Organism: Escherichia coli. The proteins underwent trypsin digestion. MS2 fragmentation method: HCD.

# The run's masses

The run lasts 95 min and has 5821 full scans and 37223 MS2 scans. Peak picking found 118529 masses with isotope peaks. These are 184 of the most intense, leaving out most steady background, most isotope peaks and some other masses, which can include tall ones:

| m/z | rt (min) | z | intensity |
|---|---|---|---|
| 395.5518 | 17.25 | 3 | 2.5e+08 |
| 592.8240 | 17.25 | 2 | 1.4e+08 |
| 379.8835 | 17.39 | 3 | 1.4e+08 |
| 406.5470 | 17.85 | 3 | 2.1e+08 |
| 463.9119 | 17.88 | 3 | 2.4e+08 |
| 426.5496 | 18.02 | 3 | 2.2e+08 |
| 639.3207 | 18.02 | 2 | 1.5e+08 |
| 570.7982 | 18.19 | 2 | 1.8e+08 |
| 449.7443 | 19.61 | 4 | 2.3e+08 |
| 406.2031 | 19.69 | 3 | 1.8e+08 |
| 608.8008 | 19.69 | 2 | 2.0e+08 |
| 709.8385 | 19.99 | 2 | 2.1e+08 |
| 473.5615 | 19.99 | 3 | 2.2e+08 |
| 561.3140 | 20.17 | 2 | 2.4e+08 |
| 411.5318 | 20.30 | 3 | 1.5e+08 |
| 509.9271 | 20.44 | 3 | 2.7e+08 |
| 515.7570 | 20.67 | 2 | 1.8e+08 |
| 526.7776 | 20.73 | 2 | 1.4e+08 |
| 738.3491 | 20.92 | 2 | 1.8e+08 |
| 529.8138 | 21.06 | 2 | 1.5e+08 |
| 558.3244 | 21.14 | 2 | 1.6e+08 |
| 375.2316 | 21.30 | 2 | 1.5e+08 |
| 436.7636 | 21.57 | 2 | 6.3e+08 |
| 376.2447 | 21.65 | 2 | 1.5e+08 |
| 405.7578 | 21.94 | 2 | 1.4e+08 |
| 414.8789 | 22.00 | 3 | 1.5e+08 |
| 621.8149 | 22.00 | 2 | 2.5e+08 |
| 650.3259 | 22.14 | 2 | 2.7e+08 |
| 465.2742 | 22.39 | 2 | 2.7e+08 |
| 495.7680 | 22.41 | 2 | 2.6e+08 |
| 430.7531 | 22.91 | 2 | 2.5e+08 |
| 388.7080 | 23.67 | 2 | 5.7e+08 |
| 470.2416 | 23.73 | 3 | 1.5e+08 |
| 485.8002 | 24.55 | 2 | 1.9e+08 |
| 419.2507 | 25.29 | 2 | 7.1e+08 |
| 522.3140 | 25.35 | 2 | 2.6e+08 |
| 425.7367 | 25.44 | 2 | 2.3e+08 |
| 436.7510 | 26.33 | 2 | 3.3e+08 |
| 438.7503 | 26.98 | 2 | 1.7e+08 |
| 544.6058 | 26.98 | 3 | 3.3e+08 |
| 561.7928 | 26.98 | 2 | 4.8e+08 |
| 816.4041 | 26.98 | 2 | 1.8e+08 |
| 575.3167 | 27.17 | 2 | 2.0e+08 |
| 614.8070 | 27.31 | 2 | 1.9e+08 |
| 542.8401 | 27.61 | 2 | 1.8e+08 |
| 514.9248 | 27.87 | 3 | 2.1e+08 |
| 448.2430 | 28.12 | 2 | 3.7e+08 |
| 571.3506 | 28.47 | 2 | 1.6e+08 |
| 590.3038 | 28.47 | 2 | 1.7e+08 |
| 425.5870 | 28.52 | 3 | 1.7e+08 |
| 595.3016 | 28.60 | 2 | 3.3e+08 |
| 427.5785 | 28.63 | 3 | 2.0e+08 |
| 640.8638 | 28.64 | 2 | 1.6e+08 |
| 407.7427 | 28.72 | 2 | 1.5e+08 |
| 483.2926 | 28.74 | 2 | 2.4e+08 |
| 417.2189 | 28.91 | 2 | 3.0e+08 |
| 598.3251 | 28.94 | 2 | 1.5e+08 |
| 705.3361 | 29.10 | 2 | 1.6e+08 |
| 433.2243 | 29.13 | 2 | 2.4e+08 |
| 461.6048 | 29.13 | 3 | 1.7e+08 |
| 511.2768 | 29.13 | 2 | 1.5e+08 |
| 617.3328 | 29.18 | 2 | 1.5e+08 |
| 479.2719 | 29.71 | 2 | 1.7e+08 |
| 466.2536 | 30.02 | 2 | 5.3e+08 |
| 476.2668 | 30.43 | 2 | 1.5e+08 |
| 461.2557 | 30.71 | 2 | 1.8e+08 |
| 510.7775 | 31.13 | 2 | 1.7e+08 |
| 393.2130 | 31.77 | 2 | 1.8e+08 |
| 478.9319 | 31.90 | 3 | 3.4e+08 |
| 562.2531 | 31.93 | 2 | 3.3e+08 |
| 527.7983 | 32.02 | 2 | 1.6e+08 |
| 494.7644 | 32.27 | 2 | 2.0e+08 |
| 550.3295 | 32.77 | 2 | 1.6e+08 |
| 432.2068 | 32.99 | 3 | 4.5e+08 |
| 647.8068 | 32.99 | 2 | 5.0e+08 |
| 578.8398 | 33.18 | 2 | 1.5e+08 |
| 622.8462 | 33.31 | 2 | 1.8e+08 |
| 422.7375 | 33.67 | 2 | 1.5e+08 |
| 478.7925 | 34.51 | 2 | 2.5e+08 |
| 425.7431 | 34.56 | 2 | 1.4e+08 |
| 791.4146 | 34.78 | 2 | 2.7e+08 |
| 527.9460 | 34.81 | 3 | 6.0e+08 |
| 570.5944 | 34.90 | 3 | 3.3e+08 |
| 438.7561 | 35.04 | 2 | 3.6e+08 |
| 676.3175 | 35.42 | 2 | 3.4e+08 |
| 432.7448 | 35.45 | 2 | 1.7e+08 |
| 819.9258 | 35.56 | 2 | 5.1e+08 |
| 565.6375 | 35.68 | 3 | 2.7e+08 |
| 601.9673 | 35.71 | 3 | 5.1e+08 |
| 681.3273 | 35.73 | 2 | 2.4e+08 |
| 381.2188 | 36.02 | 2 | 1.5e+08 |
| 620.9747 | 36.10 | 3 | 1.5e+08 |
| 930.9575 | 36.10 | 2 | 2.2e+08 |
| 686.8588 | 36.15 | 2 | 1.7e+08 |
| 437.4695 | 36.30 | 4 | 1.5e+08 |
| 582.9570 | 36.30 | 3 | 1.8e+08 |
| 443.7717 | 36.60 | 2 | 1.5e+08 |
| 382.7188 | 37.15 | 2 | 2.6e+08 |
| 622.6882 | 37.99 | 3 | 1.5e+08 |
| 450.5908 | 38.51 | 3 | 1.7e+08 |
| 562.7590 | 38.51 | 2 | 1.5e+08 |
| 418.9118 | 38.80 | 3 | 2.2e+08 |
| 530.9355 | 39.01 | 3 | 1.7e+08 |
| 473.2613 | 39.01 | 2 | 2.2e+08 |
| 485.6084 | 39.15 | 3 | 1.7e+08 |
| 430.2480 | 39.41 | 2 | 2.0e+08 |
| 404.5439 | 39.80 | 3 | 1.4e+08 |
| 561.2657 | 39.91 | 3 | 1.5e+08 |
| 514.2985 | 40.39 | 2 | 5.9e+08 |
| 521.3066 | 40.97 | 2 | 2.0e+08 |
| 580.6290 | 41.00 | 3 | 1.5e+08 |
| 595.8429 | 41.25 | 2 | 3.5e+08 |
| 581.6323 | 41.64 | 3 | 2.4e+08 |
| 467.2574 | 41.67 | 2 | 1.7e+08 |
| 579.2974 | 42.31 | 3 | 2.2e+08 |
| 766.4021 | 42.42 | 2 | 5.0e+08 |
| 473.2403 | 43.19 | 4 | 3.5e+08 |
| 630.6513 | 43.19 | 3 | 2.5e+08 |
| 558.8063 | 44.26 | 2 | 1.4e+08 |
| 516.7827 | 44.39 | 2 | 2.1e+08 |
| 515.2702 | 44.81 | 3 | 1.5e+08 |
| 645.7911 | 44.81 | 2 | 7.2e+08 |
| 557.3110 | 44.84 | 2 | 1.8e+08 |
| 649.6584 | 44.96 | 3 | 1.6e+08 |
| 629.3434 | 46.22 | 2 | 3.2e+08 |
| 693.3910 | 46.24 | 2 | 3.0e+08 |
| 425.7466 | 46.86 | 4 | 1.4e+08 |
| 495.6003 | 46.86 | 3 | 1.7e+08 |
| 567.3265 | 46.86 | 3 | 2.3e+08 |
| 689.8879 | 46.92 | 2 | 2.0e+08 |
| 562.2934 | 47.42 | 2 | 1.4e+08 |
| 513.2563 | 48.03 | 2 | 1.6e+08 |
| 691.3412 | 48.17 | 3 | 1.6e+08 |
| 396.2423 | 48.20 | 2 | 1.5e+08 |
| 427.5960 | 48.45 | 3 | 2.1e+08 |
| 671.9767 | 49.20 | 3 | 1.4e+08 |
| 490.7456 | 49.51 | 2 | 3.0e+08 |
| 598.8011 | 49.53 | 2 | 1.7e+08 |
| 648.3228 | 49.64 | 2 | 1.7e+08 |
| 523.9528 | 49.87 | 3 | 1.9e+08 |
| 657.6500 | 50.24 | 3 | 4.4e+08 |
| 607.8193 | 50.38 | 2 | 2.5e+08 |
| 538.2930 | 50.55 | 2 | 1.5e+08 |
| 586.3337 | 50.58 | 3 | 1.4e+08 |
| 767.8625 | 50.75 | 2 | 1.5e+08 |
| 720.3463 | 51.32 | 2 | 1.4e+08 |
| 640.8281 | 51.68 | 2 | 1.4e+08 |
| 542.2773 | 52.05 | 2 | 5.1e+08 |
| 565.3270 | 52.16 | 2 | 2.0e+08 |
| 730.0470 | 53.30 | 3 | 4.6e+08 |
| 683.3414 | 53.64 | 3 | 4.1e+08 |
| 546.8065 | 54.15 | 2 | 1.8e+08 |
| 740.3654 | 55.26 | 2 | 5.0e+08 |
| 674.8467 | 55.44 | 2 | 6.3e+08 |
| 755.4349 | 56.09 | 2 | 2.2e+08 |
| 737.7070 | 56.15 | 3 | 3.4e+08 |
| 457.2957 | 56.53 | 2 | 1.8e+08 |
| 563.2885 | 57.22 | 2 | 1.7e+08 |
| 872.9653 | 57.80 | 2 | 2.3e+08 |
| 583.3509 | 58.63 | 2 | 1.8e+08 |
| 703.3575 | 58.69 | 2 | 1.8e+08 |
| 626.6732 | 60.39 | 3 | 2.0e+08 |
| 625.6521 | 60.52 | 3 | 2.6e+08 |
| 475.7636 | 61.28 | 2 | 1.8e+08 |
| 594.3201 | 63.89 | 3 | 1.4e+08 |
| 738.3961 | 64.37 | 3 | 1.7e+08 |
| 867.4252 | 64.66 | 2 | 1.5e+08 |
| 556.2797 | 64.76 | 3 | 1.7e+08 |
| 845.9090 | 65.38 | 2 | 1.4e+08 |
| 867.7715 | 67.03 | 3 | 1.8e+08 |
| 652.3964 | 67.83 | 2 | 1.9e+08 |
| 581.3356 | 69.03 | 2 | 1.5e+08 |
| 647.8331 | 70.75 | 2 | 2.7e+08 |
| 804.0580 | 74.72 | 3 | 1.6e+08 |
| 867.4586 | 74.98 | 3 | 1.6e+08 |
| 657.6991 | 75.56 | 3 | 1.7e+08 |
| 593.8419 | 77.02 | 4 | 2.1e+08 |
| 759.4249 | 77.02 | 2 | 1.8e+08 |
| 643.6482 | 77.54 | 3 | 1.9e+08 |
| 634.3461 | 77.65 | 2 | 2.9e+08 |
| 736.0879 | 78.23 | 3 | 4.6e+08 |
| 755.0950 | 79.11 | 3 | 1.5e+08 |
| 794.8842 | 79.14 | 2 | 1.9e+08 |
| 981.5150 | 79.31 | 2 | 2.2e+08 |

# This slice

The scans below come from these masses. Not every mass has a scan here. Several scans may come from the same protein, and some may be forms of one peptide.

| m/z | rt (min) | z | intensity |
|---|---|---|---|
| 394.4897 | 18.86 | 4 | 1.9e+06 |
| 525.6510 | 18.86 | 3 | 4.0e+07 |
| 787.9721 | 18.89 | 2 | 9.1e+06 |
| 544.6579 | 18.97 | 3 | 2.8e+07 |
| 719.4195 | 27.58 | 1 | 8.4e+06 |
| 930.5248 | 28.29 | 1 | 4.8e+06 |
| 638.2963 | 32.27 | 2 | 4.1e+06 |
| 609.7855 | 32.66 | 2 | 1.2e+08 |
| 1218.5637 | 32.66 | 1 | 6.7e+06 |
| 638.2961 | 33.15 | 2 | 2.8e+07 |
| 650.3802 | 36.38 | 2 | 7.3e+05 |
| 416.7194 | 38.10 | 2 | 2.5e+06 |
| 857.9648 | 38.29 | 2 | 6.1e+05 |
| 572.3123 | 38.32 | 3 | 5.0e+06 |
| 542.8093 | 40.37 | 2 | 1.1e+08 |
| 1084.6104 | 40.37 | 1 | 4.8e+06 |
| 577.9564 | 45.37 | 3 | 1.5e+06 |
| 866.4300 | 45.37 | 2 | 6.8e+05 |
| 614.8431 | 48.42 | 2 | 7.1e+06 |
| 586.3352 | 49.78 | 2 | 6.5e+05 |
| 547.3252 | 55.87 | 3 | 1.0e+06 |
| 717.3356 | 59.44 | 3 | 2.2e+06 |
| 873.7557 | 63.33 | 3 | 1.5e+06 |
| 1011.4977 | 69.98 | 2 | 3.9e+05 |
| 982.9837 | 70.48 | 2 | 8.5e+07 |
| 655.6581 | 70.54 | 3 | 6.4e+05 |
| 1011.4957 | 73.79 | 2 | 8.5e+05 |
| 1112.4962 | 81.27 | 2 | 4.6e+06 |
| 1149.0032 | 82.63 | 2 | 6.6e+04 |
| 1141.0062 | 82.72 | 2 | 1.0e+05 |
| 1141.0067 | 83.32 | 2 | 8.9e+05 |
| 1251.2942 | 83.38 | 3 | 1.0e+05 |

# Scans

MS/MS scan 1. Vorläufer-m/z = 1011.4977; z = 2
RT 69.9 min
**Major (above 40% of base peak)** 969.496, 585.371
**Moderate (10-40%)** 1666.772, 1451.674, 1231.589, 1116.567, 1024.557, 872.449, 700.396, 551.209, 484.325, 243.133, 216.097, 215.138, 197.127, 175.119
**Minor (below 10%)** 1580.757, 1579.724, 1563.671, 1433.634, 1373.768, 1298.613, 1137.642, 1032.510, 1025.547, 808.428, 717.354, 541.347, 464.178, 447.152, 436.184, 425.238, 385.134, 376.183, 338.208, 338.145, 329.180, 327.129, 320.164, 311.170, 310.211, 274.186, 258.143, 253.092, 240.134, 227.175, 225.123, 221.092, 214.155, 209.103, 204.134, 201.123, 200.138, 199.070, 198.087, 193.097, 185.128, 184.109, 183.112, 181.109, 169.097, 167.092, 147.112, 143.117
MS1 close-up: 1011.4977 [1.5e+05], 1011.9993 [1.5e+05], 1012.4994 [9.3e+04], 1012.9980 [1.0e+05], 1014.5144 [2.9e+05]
Suggested sequence: unassigned

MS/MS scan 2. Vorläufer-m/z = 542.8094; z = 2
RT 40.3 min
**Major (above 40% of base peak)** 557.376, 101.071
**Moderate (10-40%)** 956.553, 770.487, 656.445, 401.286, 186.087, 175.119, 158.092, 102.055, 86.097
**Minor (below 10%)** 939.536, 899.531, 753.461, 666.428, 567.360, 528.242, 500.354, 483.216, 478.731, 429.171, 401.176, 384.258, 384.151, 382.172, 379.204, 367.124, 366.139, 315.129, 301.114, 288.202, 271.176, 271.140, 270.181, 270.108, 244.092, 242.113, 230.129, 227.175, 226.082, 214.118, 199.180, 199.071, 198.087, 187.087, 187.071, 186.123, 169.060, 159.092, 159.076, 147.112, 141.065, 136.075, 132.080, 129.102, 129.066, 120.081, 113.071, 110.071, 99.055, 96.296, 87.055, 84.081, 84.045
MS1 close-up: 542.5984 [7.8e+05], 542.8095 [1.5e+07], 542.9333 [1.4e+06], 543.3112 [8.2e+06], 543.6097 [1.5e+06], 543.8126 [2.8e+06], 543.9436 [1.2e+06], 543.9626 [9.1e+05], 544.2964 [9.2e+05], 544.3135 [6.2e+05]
Suggested sequence: [Carbamidomethyl]-AGENVGVLLR (prob. 90%)
Source protein: Elongation factor Tu (tufA, P0A6N3)
Marked peaks:
- imm E-H2O, 84.045
- imm L/I, 86.097
- imm N, 87.055
- a1, 101.071
- imm E, 102.055
- b1, 129.066
- a2, 158.092
- internal GE-CO, 159.076
- internal GE-H2O, 169.060
- y1, 175.119
- b2, 186.087
- internal NV-CO, 186.123
- internal GE, 187.071
- internal LL-CO, 199.180
- internal NV, 214.118
- internal EN-H2O, 226.082
- internal LL, 227.175
- internal EN, 244.092
- internal GVL, 270.181
- internal NVG, 271.140
- y2-NH3, 271.176
- y2, 288.202
- internal GEN, 301.114
- b3, 315.129
- y3-NH3, 384.258
- a4, 401.176
- y3, 401.286
- b4, 429.171
- y4, 500.354
- b5, 528.242
- y5, 557.376
- y6, 656.445
- y7-NH3, 753.461
- y7, 770.487
- y8, 899.531
- y9, 956.553

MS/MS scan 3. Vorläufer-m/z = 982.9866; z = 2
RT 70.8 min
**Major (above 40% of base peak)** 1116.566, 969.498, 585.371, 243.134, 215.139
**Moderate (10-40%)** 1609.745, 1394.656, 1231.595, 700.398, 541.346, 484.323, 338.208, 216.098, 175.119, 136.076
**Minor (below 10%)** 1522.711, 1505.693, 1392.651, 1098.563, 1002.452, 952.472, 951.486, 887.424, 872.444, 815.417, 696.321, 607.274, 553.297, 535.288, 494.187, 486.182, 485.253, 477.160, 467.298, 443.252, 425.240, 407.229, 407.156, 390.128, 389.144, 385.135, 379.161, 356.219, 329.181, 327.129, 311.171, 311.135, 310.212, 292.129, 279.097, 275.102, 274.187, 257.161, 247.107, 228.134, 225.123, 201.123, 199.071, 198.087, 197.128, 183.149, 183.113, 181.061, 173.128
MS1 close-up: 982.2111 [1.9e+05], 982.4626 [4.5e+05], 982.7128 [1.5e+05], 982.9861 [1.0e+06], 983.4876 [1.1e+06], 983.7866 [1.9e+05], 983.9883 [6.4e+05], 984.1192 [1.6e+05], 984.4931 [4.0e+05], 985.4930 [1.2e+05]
Suggested sequence: ELLSQYDFPGDDTPIVR (prob. 99%)
Source protein: Elongation factor Tu (tufA, P0A6N3)
Marked peaks:
- imm Y, 136.076
- internal LS-CO, 173.128
- y1, 175.119
- internal LS-H2O, 183.113
- internal SQ-H2O, 198.087
- internal LS, 201.123
- a2, 215.139
- internal SQ, 216.098
- b2-H2O, 225.123
- b2, 243.134
- y2-NH3, 257.161
- y2, 274.187
- internal YD, 279.097
- internal QY, 292.129
- internal PIV, 310.212
- internal LSQ-H2O, 311.171
- internal LSQ, 329.181
- b3-H2O, 338.208
- b3, 356.219
- internal SQY, 379.161
- internal PGDD, 385.135
- internal QYD, 407.156
- b4-H2O, 425.240
- b4, 443.252
- y4-NH3, 467.298
- y4, 484.323
- y9^2, 485.253
- internal PGDDT, 486.182
- internal SQYD, 494.187
- b5-H2O, 553.297
- y5, 585.371
- y6, 700.398
- y7, 815.417
- y8, 872.444
- y9-H2O, 951.486
- y9-NH3, 952.472
- y9, 969.498
- y10-H2O, 1098.563
- y10, 1116.566
- y11, 1231.595
- y12, 1394.656
- y13-NH3, 1505.693
- y13, 1522.711
- y14, 1609.745

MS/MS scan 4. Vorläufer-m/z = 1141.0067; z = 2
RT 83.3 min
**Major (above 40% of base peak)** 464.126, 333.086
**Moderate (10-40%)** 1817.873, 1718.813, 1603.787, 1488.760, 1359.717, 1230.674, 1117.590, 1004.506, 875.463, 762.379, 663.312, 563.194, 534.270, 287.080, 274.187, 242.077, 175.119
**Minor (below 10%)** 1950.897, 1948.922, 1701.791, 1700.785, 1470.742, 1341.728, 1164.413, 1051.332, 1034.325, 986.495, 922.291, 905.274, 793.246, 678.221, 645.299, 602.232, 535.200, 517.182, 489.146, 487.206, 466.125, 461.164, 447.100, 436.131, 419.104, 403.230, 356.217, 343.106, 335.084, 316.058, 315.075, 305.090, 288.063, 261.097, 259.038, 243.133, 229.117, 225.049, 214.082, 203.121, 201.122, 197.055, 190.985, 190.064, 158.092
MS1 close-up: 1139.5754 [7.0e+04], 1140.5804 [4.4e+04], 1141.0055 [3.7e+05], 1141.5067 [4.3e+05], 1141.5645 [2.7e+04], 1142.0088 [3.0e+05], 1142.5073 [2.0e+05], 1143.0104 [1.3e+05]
Suggested sequence: [Carbamidomethyl]-C[Carbamidomethyl]DMVDDEELLELVEMEVR (prob. 70%) or none of these (prob. 30%)
Source protein: Elongation factor Tu (tufA, P0A6N3), if the peptide is right
Marked peaks:
- y1-NH3, 158.092
- y1, 175.119
- a1, 190.064
- internal VE-CO, 201.122
- internal VE, 229.117
- internal EL, 243.133
- y2, 274.187
- a2, 305.090
- b2-H2O, 315.075
- b2, 333.086
- internal ELL, 356.217
- y3, 403.230
- a3, 436.131
- b3, 464.126
- internal DEEL, 487.206
- internal DDEE, 489.146
- y4, 534.270
- a4, 535.200
- b4, 563.194
- y5-H2O, 645.299
- y5, 663.312
- b5, 678.221
- y6, 762.379
- b6, 793.246
- y7, 875.463
- b7, 922.291
- y8-H2O, 986.495
- y8, 1004.506
- b8, 1051.332
- y9, 1117.590
- b9, 1164.413
- y10, 1230.674
- y11, 1359.717
- y12-H2O, 1470.742
- y12, 1488.760
- y13, 1603.787
- y14-NH3, 1701.791
- y14, 1718.813
- y15, 1817.873
- y16, 1948.922

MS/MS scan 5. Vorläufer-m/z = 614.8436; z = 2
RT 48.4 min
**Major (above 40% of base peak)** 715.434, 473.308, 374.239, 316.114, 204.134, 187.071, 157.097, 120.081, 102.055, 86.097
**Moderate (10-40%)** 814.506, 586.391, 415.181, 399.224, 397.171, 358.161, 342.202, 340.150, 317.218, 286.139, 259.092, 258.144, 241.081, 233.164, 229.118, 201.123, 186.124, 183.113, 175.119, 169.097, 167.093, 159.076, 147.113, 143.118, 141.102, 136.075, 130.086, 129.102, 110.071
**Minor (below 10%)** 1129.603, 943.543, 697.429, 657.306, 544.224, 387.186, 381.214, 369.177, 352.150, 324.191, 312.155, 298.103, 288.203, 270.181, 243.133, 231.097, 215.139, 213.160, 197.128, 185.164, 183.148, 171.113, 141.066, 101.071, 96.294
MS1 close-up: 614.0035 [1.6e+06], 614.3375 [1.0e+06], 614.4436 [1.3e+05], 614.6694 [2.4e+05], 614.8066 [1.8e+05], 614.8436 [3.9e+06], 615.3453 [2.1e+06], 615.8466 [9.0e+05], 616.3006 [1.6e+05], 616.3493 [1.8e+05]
Suggested sequence: none found

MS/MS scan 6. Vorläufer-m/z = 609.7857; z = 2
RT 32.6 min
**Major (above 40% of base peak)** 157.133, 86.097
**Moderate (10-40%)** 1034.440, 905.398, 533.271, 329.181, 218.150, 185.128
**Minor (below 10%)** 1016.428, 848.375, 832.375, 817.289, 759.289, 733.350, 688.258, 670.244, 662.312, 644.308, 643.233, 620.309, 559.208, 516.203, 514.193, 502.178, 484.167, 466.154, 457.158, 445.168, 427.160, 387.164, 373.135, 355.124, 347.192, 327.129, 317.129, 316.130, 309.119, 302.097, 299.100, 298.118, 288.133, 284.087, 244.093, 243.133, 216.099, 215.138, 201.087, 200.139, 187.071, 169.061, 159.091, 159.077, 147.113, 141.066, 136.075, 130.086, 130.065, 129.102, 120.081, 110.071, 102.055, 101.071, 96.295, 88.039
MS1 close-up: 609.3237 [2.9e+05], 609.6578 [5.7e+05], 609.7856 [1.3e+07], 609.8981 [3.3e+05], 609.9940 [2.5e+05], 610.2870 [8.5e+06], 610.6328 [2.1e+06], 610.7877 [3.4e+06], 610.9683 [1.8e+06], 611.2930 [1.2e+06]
Suggested sequence: ALEGDAEWEAK (prob. 99%)
Source protein: Elongation factor Tu (tufA, P0A6N3)
Marked peaks:
- imm L/I, 86.097
- imm D, 88.039
- imm E, 102.055
- y1-H2O, 129.102
- y1-NH3, 130.086
- y1, 147.113
- a2, 157.133
- internal EG-CO, 159.077
- imm W, 159.091
- internal EG-H2O, 169.061
- b2, 185.128
- internal EG, 187.071
- y2-H2O, 200.139
- internal AE, 201.087
- internal LE-CO, 215.138
- y2, 218.150
- internal LE, 243.133
- internal GDA, 244.093
- internal EGD-H2O, 284.087
- internal EW-CO, 288.133
- internal EW-H2O, 298.118
- internal EGD, 302.097
- internal EW, 316.130
- y3-H2O, 329.181
- y3, 347.192
- internal EGDA, 373.135
- internal AEW, 387.164
- internal EWE-H2O, 427.160
- internal EWE, 445.168
- y4, 533.271
- y5-H2O, 644.308
- y5, 662.312
- y6, 733.350
- y7, 848.375
- y8, 905.398
- y9-H2O, 1016.428
- y9, 1034.440

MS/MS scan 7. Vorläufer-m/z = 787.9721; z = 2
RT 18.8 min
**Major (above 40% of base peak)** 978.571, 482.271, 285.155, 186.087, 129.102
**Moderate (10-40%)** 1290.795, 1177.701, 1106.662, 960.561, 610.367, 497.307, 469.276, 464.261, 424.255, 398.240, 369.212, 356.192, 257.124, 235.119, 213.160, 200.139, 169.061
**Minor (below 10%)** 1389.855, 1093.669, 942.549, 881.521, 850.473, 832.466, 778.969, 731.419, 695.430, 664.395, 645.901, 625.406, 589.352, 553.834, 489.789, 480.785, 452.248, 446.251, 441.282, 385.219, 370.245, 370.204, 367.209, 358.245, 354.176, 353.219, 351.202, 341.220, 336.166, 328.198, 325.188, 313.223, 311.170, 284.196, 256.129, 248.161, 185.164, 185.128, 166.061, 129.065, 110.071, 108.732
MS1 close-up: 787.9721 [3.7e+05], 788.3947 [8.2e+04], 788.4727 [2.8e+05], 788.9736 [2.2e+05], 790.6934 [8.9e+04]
Suggested sequence: GQVLAKPGTIKPHTK (prob. 99%)
Source protein: Elongation factor Tu (tufA, P0A6N3)
Marked peaks:
- imm H, 110.071
- y1-H2O, 129.102
- b2-NH3, 169.061
- internal LA, 185.128
- internal VL-CO, 185.164
- b2, 186.087
- internal AK, 200.139
- internal VL, 213.160
- internal PH, 235.119
- y2, 248.161
- internal PGT, 256.129
- internal VLA, 284.196
- b3, 285.155
- internal LAK, 313.223
- internal PHT, 336.166
- internal QVL, 341.220
- y3-H2O, 367.209
- internal PGTI, 369.212
- a4, 370.245
- y3, 385.219
- b4, 398.240
- a5, 441.282
- b5-NH3, 452.248
- y4-H2O, 464.261
- b5, 469.276
- y9-H2O^2, 480.785
- y4, 482.271
- y9^2, 489.789
- internal PGTIK, 497.307
- y10^2, 553.834
- y11^2, 589.352
- y5, 610.367
- y12^2, 645.901
- b13^2, 664.395
- y13^2, 695.430
- parent-H2O^2, 778.969
- y8, 881.521
- y9-H2O, 960.561
- y9, 978.571
- b11, 1093.669
- y10, 1106.662
- y11, 1177.701
- y12, 1290.795
- y13, 1389.855

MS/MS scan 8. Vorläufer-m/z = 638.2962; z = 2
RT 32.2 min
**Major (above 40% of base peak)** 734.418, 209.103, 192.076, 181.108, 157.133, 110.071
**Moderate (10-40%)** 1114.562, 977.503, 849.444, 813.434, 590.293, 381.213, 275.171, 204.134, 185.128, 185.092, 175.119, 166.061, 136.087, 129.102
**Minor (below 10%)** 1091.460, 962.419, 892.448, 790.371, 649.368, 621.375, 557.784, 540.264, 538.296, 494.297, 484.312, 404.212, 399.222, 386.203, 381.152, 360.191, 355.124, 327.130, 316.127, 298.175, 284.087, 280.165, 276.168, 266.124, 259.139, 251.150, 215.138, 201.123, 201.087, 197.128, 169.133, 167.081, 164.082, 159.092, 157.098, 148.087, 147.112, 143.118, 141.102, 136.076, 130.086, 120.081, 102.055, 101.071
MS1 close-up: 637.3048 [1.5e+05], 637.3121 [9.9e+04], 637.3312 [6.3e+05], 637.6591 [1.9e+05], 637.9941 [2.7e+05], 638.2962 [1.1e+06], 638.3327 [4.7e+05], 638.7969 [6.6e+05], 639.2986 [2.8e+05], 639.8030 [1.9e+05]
Suggested sequence: ALEGDAEWE[Carbamidomethyl]AK (prob. 40%) or ALEGDAEWEAK[Carbamidomethyl] (prob. 5%) or none of these (prob. 55%)
Too few site-determining ions to place the modification firmly.
Source protein: Elongation factor Tu (tufA, P0A6N3), if the peptide is right
Marked peaks, taking the likeliest candidate:
- imm E, 102.055
- y1-H2O, 129.102
- y1-NH3, 130.086
- y1, 147.112
- a2, 157.133
- imm W, 159.092
- b2, 185.128
- y2-NH3, 201.123
- y3-H2O, 386.203
- y3, 404.212
- y4, 590.293
- y6, 790.371
- y8, 962.419
- y9, 1091.460

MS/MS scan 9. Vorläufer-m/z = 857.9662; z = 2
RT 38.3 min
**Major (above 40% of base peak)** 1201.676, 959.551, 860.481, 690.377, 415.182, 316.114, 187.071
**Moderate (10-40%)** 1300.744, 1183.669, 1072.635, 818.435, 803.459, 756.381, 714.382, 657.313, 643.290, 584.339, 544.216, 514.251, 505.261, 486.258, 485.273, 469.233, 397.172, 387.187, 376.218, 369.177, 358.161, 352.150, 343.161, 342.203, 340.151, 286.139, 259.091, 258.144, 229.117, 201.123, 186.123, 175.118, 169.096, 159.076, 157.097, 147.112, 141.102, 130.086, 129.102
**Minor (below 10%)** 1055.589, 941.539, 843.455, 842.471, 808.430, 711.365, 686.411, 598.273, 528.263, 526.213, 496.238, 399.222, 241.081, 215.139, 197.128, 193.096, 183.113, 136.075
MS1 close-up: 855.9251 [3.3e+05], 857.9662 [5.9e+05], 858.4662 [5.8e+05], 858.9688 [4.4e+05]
Suggested sequence: VGEEVEIVGIK[Carbamidomethyl]ETQK (prob. 75%) or none of these (prob. 25%)
Source protein: Elongation factor Tu (tufA, P0A6N3), if the peptide is right
Marked peaks:
- a2, 129.102
- y1-NH3, 130.086
- y1, 147.112
- b2, 157.097
- internal GE-CO, 159.076
- internal GE, 187.071
- internal EV-CO, 201.123
- internal EV, 229.117
- internal EE-H2O, 241.081
- a3, 258.144
- internal EE, 259.091
- b3, 286.139
- internal GEE, 316.114
- internal EEV-H2O, 340.151
- internal VEI, 342.203
- internal EEV, 358.161
- y3, 376.218
- a4, 387.187
- b4-H2O, 397.172
- internal EIVG, 399.222
- b4, 415.182
- internal GIK[Carbamidomethyl]E, 485.273
- a5, 486.258
- b5-H2O, 496.238
- y4, 505.261
- b5, 514.251
- b6, 643.290
- y5, 690.377
- b7, 756.381
- y6, 803.459
- y14^2, 808.430
- y7-H2O, 842.471
- y7-NH3, 843.455
- y7, 860.481
- y8-H2O, 941.539
- y8, 959.551
- y9, 1072.635
- y10-H2O, 1183.669
- y10, 1201.676
- y11, 1300.744

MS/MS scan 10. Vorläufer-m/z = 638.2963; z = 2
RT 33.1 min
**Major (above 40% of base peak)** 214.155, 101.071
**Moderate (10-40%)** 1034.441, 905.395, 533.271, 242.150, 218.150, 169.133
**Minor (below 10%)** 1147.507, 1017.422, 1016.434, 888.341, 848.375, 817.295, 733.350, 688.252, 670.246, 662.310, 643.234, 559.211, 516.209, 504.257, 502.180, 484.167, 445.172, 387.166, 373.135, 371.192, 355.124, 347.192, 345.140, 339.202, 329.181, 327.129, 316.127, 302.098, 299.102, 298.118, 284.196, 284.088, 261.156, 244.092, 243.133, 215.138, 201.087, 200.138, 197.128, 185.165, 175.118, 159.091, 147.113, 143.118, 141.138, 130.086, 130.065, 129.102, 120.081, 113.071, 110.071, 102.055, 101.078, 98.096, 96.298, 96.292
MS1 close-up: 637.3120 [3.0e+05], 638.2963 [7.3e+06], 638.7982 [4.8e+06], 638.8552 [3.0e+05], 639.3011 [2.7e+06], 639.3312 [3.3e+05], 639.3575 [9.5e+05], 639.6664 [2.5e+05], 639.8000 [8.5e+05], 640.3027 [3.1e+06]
Against scan 6, this peptide measures about 57.02 Da heavier. Recurring here: that scan's y2, y3, y4, y5, y6, y7, y8 and y9. Moved by the same mass: scan 6's b2 to 242.150.
Suggested sequence: [Carbamidomethyl]-ALEGDAEWEAK (prob. 70%) or none of these (prob. 30%)
Source protein: Elongation factor Tu (tufA, P0A6N3), if the peptide is right
Marked peaks:
- a1, 101.071
- imm E, 102.055
- y1-H2O, 129.102
- y1-NH3, 130.086
- y1, 147.113
- imm W, 159.091
- y2-H2O, 200.138
- internal AE, 201.087
- a2, 214.155
- internal LE-CO, 215.138
- y2, 218.150
- b2, 242.150
- internal LE, 243.133
- internal GDA, 244.092
- internal EGD-H2O, 284.088
- internal EW-H2O, 298.118
- internal EGD, 302.098
- internal EW, 316.127
- y3-H2O, 329.181
- y3, 347.192
- b3, 371.192
- internal EGDA, 373.135
- internal AEW, 387.166
- internal EWE, 445.172
- internal AEWE, 516.209
- y4, 533.271
- y5, 662.310
- y6, 733.350
- y7, 848.375
- y8, 905.395
- y9-H2O, 1016.434
- y9-NH3, 1017.422
- y9, 1034.441

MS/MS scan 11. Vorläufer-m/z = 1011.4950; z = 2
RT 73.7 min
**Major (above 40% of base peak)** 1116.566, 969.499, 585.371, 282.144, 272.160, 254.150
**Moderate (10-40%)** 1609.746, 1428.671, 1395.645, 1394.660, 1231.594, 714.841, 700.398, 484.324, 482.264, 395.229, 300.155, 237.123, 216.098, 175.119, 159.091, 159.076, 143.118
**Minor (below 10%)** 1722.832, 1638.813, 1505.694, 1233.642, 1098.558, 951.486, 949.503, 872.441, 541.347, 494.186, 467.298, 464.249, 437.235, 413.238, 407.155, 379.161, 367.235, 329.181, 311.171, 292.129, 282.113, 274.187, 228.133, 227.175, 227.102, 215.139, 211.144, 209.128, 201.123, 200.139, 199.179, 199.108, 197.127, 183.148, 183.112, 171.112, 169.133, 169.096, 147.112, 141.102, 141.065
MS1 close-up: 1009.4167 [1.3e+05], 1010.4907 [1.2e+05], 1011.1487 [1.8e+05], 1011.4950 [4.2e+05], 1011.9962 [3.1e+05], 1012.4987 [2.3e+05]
Suggested sequence: [Carbamidomethyl]-ELLSQYDFPGDDTPIVR (prob. 40%) or E[Carbamidomethyl]LLSQYDFPGDDTPIVR (prob. 20%) or none of these (prob. 40%)
Too few site-determining ions to place the modification firmly.
Source protein: Elongation factor Tu (tufA, P0A6N3), if the peptide is right
Marked peaks, taking the likeliest candidate:
- a1, 159.076
- internal TP-CO, 171.112
- y1, 175.119
- internal LS-H2O, 183.112
- internal PI-CO, 183.148
- internal TP, 199.108
- internal LL-CO, 199.179
- internal LS, 201.123
- internal PI, 211.144
- internal SQ, 216.098
- internal LL, 227.175
- a2, 272.160
- y2, 274.187
- b2-H2O, 282.144
- internal QY, 292.129
- b2, 300.155
- internal LSQ-H2O, 311.171
- internal LSQ, 329.181
- internal SQY, 379.161
- b3-H2O, 395.229
- internal QYD, 407.155
- b3, 413.238
- y4-NH3, 467.298
- b4-H2O, 482.264
- y4, 484.324
- internal SQYD, 494.186
- y5, 585.371
- y6, 700.398
- y8, 872.441
- y9-H2O, 951.486
- y9, 969.499
- y10-H2O, 1098.558
- y10, 1116.566
- y11, 1231.594
- y12, 1394.660
- y13-NH3, 1505.694
- y14, 1609.746
- y15, 1722.832

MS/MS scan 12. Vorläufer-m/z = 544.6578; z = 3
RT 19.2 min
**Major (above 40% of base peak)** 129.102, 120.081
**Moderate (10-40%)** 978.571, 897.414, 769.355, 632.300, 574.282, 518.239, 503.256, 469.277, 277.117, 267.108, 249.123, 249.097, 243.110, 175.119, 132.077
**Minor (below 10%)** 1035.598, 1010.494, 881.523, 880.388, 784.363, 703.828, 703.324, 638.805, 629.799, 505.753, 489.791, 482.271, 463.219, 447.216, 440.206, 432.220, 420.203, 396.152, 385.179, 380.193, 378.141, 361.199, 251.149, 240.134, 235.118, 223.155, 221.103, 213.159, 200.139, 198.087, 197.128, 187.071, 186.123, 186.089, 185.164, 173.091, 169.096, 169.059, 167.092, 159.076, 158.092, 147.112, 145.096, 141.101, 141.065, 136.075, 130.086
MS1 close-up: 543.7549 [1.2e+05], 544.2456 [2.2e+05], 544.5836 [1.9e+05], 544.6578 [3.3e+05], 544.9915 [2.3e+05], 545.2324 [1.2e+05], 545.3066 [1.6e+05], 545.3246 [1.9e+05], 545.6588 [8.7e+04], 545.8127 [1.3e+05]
Suggested sequence: GQVLAK[Carbamidomethyl]PGTIKPHTK (prob. 20%) or [Carbamidomethyl]-GQVLAKPGTIKPHTK (prob. 15%) or none of these (prob. 65%)
Too few site-determining ions to place the modification firmly.
Source protein: Elongation factor Tu (tufA, P0A6N3), if the peptide is right
Marked peaks, taking the likeliest candidate:
- y1-H2O, 129.102
- y1-NH3, 130.086
- y1, 147.112
- a2, 158.092
- b2-NH3, 169.059
- b2, 186.089
- b5, 469.277
- y4, 482.271
- y9^2, 489.791
- y8, 881.523
- y9, 978.571

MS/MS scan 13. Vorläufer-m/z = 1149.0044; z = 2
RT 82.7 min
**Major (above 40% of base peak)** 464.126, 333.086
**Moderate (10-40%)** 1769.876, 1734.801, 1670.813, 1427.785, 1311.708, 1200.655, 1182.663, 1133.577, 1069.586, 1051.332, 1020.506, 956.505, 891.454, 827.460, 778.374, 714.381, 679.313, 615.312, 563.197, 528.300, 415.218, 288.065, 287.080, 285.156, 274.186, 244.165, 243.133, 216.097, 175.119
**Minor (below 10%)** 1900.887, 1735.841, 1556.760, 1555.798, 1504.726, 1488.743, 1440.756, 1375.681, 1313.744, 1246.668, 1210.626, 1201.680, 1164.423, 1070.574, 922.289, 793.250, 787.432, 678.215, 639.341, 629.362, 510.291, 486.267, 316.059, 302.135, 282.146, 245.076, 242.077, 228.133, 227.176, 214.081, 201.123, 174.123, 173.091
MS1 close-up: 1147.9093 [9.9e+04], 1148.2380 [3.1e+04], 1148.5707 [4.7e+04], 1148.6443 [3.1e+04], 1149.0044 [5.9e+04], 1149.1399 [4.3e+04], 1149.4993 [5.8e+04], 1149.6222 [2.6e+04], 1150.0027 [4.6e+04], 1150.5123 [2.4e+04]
Suggested sequence: [Carbamidomethyl]-C[Carbamidomethyl]DMVDDEELLELVEM[Oxidation]EVR (prob. 75%) or none of these (prob. 25%)
Source protein: Elongation factor Tu (tufA, P0A6N3), if the peptide is right
Marked peaks:
- y1, 175.119
- internal LL, 227.176
- internal EL, 243.133
- internal DE, 245.076
- y2, 274.186
- b2, 333.086
- b3, 464.126
- y4-CH4SO, 486.267
- b4, 563.197
- y5-CH4SO, 615.312
- b5, 678.215
- y5, 679.313
- y6-CH4SO, 714.381
- y6, 778.374
- b6, 793.250
- y7-CH4SO, 827.460
- y7, 891.454
- b7, 922.289
- y8-CH4SO, 956.505
- y8, 1020.506
- b8, 1051.332
- y9-CH4SO, 1069.586
- y9, 1133.577
- b9, 1164.423
- y10-CH4SO, 1182.663
- y10, 1246.668
- y11-CH4SO, 1311.708
- y12-CH4SO, 1440.756
- y14-CH4SO, 1670.813
- y14, 1734.801
- y15-CH4SO, 1769.876

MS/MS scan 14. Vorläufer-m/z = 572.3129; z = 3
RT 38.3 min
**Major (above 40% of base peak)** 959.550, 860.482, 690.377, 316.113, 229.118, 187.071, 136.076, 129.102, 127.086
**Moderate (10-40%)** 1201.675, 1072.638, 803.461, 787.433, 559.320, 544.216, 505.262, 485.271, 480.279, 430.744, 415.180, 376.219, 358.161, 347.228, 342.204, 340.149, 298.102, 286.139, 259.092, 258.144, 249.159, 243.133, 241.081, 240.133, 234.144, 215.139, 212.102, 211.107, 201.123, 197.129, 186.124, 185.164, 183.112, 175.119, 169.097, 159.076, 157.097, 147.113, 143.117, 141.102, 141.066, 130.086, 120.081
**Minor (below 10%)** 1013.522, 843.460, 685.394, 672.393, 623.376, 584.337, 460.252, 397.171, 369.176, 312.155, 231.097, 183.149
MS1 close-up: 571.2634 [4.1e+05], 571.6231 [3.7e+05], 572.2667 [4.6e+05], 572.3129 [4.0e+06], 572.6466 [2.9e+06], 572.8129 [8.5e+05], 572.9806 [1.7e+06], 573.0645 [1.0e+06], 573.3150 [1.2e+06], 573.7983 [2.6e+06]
Suggested sequence: VGEEVEIVGIK[Carbamidomethyl]ETQK (prob. 75%) or none of these (prob. 25%)
Source protein: Elongation factor Tu (tufA, P0A6N3), if the peptide is right
Marked peaks:
- a2, 129.102
- y1-NH3, 130.086
- y1, 147.113
- b2, 157.097
- a3, 258.144
- b3, 286.139
- internal GEE-H2O, 298.102
- internal GEE, 316.113
- internal EEV-H2O, 340.149
- internal VEI, 342.204
- internal EEV, 358.161
- y3, 376.219
- b4-H2O, 397.171
- b4, 415.180
- y7^2, 430.744
- y8^2, 480.279
- internal GIK[Carbamidomethyl]E, 485.271
- y4, 505.262
- y5, 690.377
- y6, 803.461
- y7-NH3, 843.460
- y7, 860.482
- y8, 959.550
- y9, 1072.638
- y10, 1201.675

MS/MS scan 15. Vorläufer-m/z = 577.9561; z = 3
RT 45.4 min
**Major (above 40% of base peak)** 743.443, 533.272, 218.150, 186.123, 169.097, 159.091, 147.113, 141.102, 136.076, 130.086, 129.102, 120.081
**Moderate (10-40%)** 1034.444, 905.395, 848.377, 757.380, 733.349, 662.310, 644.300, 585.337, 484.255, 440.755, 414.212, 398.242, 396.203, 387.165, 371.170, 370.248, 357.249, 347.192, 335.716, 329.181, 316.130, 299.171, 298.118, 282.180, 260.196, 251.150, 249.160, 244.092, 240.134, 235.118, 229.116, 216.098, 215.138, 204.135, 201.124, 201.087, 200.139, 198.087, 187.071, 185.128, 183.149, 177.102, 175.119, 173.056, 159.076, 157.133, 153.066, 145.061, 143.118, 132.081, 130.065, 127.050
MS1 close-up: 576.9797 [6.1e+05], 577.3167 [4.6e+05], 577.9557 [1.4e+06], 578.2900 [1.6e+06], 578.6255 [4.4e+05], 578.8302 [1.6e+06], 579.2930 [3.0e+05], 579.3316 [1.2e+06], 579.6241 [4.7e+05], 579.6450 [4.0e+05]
Relative to scan 6, the neutral mass is about 513.29 Da heavier. Recurring here: scan 6's y2, y3, y4, y5, y6, y7, y8 and y9.
Suggested sequence: GSALK[Carbamidomethyl]ALEGDAEWEAK (prob. 65%) or none of these (prob. 35%)
Source protein: Elongation factor Tu (tufA, P0A6N3), if the peptide is right
Marked peaks:
- b2-H2O, 127.050
- y1-H2O, 129.102
- y1-NH3, 130.086
- b2, 145.061
- y1, 147.113
- imm W, 159.091
- b3-H2O, 198.087
- y2-H2O, 200.139
- y2-NH3, 201.124
- b3, 216.098
- y2, 218.150
- internal GDA, 244.092
- b4, 329.181
- y3, 347.192
- internal AEW, 387.165
- y4, 533.272
- b6, 585.337
- y5-H2O, 644.300
- y5, 662.310
- y6, 733.349
- y7, 848.377
- y8, 905.395
- y9, 1034.444

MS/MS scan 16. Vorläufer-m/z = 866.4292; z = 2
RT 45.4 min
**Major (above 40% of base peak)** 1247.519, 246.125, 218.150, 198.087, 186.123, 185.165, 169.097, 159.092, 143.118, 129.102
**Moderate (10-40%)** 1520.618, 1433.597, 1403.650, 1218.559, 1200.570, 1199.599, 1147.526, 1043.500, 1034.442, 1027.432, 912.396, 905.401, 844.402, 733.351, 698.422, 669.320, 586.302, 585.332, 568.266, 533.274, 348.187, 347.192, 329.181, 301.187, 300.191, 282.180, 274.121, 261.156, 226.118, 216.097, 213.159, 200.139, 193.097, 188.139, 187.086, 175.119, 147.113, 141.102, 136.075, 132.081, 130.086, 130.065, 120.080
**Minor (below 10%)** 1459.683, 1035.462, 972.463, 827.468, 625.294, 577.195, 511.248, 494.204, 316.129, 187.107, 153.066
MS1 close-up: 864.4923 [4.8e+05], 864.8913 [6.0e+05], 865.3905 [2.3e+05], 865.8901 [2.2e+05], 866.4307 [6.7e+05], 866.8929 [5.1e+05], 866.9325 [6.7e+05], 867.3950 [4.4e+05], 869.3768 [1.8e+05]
Relative to scan 6, the neutral mass is about 513.29 Da heavier. The peaks in common include that scan's y1, y2, y3, y4, y6, y8 and y9. Shifted by that mass: that scan's b2 to 698.422 (b7 here).
Suggested sequence: GSALK[Carbamidomethyl]ALEGDAEWEAK (prob. 75%) or none of these (prob. 25%)
Source protein: Elongation factor Tu (tufA, P0A6N3), if the peptide is right
Marked peaks:
- y1-H2O, 129.102
- y1-NH3, 130.086
- y1, 147.113
- imm W, 159.092
- b3-H2O, 198.087
- y2-H2O, 200.139
- b3, 216.097
- y2, 218.150
- a4, 301.187
- b4, 329.181
- y3, 347.192
- y4, 533.274
- b6, 585.332
- b7, 698.422
- y6, 733.351
- b8, 827.468
- y8, 905.401
- y9, 1034.442
- y10, 1147.526
- b12, 1199.599
- y11, 1218.559

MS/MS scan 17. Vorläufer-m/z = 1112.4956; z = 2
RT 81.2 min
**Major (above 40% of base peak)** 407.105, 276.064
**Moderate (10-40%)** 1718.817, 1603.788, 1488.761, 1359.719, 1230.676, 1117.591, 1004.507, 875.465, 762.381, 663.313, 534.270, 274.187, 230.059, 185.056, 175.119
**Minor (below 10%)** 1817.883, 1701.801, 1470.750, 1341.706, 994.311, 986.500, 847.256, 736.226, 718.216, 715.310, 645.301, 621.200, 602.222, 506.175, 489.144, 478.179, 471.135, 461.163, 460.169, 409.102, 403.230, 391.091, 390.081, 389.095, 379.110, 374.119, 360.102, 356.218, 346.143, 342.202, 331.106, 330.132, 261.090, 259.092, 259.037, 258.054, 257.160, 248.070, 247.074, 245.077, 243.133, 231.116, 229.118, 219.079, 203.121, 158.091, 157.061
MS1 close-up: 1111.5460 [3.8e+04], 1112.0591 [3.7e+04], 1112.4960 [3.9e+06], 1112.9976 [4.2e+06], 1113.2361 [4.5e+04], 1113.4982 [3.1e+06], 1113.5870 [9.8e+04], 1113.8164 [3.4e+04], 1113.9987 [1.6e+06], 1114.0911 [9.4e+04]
Suggested sequence: C[Carbamidomethyl]DMVDDEELLELVEMEVR (prob. 99%)
Source protein: Elongation factor Tu (tufA, P0A6N3)
Marked peaks:
- y1-NH3, 158.091
- y1, 175.119
- internal MV-CO, 203.121
- internal DM-CO, 219.079
- internal VE, 229.118
- internal MV, 231.116
- internal EL, 243.133
- internal DE, 245.077
- internal DM, 247.074
- a2, 248.070
- y2-NH3, 257.160
- b2-H2O, 258.054
- internal EE, 259.092
- internal EM, 261.090
- y2, 274.187
- b2, 276.064
- internal VDD, 330.132
- internal ELV, 342.202
- internal DMV, 346.143
- internal ELL, 356.218
- internal DDE, 360.102
- internal DEE, 374.119
- a3, 379.110
- b3-H2O, 389.095
- y3, 403.230
- b3, 407.105
- a4, 478.179
- internal DDEE, 489.144
- b4, 506.175
- y4, 534.270
- b5, 621.200
- y5-H2O, 645.301
- y5, 663.313
- b6-H2O, 718.216
- b6, 736.226
- y6, 762.381
- b7-H2O, 847.256
- y7, 875.465
- y8-H2O, 986.500
- b8, 994.311
- y8, 1004.507
- y9, 1117.591
- y10, 1230.676
- y11-H2O, 1341.706
- y11, 1359.719
- y12-H2O, 1470.750
- y12, 1488.761
- y13, 1603.788
- y14-NH3, 1701.801
- y14, 1718.817
- y15, 1817.883

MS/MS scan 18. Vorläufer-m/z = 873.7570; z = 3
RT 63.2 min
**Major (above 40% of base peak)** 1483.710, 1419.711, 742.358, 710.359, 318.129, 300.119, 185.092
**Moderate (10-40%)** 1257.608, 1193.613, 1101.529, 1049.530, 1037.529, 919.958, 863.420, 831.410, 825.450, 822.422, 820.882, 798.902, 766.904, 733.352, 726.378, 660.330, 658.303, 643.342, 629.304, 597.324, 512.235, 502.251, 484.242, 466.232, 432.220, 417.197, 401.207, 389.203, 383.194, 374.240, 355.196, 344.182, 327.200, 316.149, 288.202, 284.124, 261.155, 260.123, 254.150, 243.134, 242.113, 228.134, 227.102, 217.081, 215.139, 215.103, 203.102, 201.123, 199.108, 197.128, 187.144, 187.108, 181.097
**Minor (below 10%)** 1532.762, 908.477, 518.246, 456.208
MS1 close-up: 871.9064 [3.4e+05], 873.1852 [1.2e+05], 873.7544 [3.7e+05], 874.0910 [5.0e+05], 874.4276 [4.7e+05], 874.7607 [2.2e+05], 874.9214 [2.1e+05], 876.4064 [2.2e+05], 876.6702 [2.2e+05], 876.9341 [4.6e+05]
Suggested sequence: TTDVTGTIELPEGVEM[Oxidation]VM[Carbamidomethyl]PGDNIK (prob. 35%) or none of these (prob. 65%)
Source protein: Elongation factor Tu (tufA, P0A6N3), if the peptide is right
Marked peaks:
- b2-H2O, 185.092
- b2, 203.102
- internal TGT-H2O, 242.113
- internal TGT, 260.123
- internal PEG, 284.124
- b3-H2O, 300.119
- internal TDV, 316.149
- b3, 318.129
- internal TIE, 344.182
- y3, 374.240
- internal PEGV, 383.194
- a4, 389.203
- b4, 417.197
- internal PEGVE, 512.235
- b5, 518.246
- y6, 643.342
- b7-H2O, 658.303
- y7, 831.410
- b12, 1257.608

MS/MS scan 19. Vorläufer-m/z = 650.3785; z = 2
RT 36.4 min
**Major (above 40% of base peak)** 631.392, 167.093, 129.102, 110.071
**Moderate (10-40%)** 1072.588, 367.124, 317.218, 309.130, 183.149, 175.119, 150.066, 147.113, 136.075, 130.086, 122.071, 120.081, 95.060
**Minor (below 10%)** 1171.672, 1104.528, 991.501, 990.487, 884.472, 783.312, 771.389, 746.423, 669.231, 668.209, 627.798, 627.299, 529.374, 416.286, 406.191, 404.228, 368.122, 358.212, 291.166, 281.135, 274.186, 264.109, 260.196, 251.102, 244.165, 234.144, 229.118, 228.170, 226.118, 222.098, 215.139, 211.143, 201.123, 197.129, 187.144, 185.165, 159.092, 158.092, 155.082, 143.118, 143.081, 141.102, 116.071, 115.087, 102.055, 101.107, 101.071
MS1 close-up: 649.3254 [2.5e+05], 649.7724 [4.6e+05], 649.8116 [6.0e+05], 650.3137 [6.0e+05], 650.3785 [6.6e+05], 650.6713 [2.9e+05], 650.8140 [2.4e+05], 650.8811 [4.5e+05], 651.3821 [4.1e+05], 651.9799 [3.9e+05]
Suggested sequence: KVGEEVEIVGIK (prob. 99%)
Source protein: Elongation factor Tu (tufA, P0A6N3)
Marked peaks:
- a1, 101.107
- imm E, 102.055
- y1-H2O, 129.102
- y1-NH3, 130.086
- y1, 147.113
- b2-NH3, 211.143
- b2, 228.170
- y2, 260.196
- y3, 317.218
- y4, 416.286
- y5, 529.374
- b7, 771.389
- b8, 884.472
- y10, 1072.588

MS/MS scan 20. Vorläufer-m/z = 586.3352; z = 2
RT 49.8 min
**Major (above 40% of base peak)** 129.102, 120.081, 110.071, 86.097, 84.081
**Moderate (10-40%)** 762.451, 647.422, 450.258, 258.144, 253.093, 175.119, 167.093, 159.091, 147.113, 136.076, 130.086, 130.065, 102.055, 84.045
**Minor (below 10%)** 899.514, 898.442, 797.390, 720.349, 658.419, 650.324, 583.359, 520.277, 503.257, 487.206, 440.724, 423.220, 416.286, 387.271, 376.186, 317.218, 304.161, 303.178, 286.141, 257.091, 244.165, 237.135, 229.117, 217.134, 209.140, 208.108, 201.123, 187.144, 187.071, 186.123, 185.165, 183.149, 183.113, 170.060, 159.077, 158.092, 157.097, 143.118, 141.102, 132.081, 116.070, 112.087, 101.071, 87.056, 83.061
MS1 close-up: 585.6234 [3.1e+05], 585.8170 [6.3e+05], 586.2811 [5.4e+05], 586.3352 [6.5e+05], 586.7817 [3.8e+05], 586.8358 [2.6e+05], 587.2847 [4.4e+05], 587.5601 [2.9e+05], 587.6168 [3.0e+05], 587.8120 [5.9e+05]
Relative to scan 19, the neutral mass is about 128.09 Da lighter. Recurring here: that scan's y1, y3 and y4.
Suggested sequence: VGEEVEIVGIK (prob. 99%)
Source protein: Elongation factor Tu (tufA, P0A6N3)
Marked peaks:
- imm E-H2O, 84.045
- imm K-NH3, 84.081
- imm L/I, 86.097
- imm E, 102.055
- a2, 129.102
- y1-NH3, 130.086
- y1, 147.113
- b2, 157.097
- a3, 258.144
- b3, 286.141
- y3, 317.218
- y4, 416.286
- internal EEVE, 487.206
- y6, 658.419
Likely also present: WSTFFAEQR, 2+, precursor 586.28. Ions: y1 175.119, y2 303.178, y4 503.257, y5 650.324, y6 797.390, y7 898.442

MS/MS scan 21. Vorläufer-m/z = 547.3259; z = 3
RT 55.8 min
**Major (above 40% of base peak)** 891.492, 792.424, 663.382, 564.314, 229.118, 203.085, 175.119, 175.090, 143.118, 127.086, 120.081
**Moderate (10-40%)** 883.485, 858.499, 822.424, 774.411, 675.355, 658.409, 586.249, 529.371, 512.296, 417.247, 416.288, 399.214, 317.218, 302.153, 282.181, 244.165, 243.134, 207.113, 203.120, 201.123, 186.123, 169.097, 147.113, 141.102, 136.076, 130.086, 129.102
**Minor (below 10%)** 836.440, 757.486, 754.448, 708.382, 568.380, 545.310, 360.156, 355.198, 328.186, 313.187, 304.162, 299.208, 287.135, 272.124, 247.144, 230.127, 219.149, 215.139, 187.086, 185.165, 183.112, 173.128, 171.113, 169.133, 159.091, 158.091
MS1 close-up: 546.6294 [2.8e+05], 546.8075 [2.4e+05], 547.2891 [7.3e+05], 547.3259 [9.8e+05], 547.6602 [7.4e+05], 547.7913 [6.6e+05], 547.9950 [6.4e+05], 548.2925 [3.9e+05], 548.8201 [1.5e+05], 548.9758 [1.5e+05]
Suggested sequence: GIIK[Carbamidomethyl]VGEEVEIVGIK (prob. 35%) or [Carbamidomethyl]-GIIKVGEEVEIVGIK (prob. 20%) or GIIKVGE[Carbamidomethyl]EVEIVGIK (prob. 15%) or none of these (prob. 30%)
Too few site-determining ions to place the modification firmly.
Source protein: Elongation factor Tu (tufA, P0A6N3), if the peptide is right
Marked peaks, taking the likeliest candidate:
- y1-H2O, 129.102
- y1-NH3, 130.086
- a2, 143.118
- y1, 147.113
- b2, 171.113
- y3-H2O, 299.208
- y3, 317.218
- y4, 416.288
- y5, 529.371
- b5, 568.380
- y6, 658.409
- b7, 754.448
- y7, 757.486
- b8, 883.485

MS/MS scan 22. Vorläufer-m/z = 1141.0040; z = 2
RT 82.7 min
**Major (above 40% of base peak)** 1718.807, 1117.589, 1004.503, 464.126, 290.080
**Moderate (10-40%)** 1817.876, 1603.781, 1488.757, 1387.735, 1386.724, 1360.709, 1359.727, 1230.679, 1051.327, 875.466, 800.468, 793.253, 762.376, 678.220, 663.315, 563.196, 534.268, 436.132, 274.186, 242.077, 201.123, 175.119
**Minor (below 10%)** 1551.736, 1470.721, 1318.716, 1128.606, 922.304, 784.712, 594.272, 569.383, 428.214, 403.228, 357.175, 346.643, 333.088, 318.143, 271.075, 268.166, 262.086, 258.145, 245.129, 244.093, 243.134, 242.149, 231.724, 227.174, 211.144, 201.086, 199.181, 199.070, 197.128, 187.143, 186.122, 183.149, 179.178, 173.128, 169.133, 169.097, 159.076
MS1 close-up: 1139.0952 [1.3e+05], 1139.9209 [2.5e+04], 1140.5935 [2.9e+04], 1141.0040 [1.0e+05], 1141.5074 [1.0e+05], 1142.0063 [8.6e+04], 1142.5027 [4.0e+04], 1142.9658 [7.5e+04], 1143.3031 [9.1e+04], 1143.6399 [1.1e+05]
Relative to scan 17, this peptide measures about 57.02 Da heavier. The peaks in common include that scan's y8, y9, y10, y11, y12, y13, y14 and y15. Shifted by that mass: scan 17's b2 to 333.088, b3 to 464.126, b4 to 563.196, b5 to 678.220, b6 to 793.253.
Suggested sequence: [Carbamidomethyl]-C[Carbamidomethyl]DMVDDEELLELVEMEVR (prob. 70%) or none of these (prob. 30%)
Source protein: Elongation factor Tu (tufA, P0A6N3), if the peptide is right
Marked peaks:
- y1, 175.119
- internal LL-CO, 199.181
- internal LL, 227.174
- internal EL, 243.134
- y2, 274.186
- b2, 333.088
- y3, 403.228
- a3, 436.132
- b3, 464.126
- y4, 534.268
- b4, 563.196
- y5, 663.315
- b5, 678.220
- y6, 762.376
- b6, 793.253
- y7, 875.466
- b7, 922.304
- y8, 1004.503
- b8, 1051.327
- y9, 1117.589
- y10, 1230.679
- y11, 1359.727
- y12, 1488.757
- y13, 1603.781
- y14, 1718.807
- y15, 1817.876

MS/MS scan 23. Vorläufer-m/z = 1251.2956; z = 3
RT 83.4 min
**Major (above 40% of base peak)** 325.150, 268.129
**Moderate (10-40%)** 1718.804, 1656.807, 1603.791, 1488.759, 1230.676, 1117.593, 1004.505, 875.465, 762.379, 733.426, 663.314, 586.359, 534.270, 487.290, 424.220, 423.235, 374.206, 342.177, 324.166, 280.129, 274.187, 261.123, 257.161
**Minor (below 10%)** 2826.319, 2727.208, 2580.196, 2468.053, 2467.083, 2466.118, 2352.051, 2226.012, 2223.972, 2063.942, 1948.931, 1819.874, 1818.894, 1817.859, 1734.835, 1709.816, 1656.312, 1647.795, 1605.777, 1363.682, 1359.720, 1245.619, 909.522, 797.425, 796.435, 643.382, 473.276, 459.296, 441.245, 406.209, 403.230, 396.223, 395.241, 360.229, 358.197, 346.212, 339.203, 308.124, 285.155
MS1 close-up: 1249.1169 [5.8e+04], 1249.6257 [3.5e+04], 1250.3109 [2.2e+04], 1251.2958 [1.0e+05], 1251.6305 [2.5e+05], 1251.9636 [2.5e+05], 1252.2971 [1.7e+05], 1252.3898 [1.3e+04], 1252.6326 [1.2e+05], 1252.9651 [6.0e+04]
Suggested sequence: unidentified

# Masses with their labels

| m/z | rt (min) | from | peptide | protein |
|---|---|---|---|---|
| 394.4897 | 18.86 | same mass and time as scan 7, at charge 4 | GQVLAKPGTIKPHTK | tufA |
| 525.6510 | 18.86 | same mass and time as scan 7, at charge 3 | GQVLAKPGTIKPHTK | tufA |
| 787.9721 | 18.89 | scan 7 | GQVLAKPGTIKPHTK | tufA |
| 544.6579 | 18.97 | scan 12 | GQVLAK[Carbamidomethyl]PGTIKPHTK (only a guess) | tufA, if the peptide is right |
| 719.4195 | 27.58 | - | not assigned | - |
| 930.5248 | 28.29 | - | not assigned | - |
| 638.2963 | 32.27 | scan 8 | ALEGDAEWE[Carbamidomethyl]AK (only a guess) | tufA, if the peptide is right |
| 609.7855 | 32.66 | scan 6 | ALEGDAEWEAK | tufA |
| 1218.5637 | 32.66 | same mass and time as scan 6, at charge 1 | ALEGDAEWEAK | tufA |
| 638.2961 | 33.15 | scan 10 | [Carbamidomethyl]-ALEGDAEWEAK (uncertain) | tufA, if the peptide is right |
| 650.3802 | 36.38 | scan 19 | KVGEEVEIVGIK | tufA |
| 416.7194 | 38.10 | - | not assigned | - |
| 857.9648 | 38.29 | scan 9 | VGEEVEIVGIK[Carbamidomethyl]ETQK (uncertain) | tufA, if the peptide is right |
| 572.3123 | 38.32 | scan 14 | VGEEVEIVGIK[Carbamidomethyl]ETQK (uncertain) | tufA, if the peptide is right |
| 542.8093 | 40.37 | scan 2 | [Carbamidomethyl]-AGENVGVLLR | tufA |
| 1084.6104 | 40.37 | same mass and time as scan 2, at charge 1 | [Carbamidomethyl]-AGENVGVLLR | tufA |
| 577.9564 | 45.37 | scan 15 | GSALK[Carbamidomethyl]ALEGDAEWEAK (uncertain) | tufA, if the peptide is right |
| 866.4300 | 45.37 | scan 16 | GSALK[Carbamidomethyl]ALEGDAEWEAK (uncertain) | tufA, if the peptide is right |
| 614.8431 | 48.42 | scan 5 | not assigned | - |
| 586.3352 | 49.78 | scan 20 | VGEEVEIVGIK | tufA |
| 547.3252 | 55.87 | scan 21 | GIIK[Carbamidomethyl]VGEEVEIVGIK (only a guess) | tufA, if the peptide is right |
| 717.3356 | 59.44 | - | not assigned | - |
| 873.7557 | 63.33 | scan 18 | TTDVTGTIELPEGVEM[Oxidation]VM[Carbamidomethyl]PGDNIK (only a guess) | tufA, if the peptide is right |
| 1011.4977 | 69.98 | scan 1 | not assigned | - |
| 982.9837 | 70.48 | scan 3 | ELLSQYDFPGDDTPIVR | tufA |
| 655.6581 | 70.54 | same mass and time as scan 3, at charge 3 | ELLSQYDFPGDDTPIVR | tufA |
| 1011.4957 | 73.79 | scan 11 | [Carbamidomethyl]-ELLSQYDFPGDDTPIVR (only a guess) | tufA, if the peptide is right |
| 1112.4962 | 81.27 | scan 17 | C[Carbamidomethyl]DMVDDEELLELVEMEVR | tufA |
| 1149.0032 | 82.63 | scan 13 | [Carbamidomethyl]-C[Carbamidomethyl]DMVDDEELLELVEM[Oxidation]EVR (uncertain) | tufA, if the peptide is right |
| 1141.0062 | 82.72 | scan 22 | [Carbamidomethyl]-C[Carbamidomethyl]DMVDDEELLELVEMEVR (uncertain) | tufA, if the peptide is right |
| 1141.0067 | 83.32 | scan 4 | [Carbamidomethyl]-C[Carbamidomethyl]DMVDDEELLELVEMEVR (uncertain) | tufA, if the peptide is right |
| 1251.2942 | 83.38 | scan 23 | not assigned | - |

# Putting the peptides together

- Scans 2, 3, 6, 7, 17, 19 and 20: 7 peptides of Elongation factor Tu (tufA, P0A6N3). These scans cover residues 138-172, 178-188, 238-249, 271-280 and 290-304 of its 394 residues. Scans 4, 8, 9, 10, 11, 12, 13, 14, 15, 16, 18, 21 and 22 may belong here too.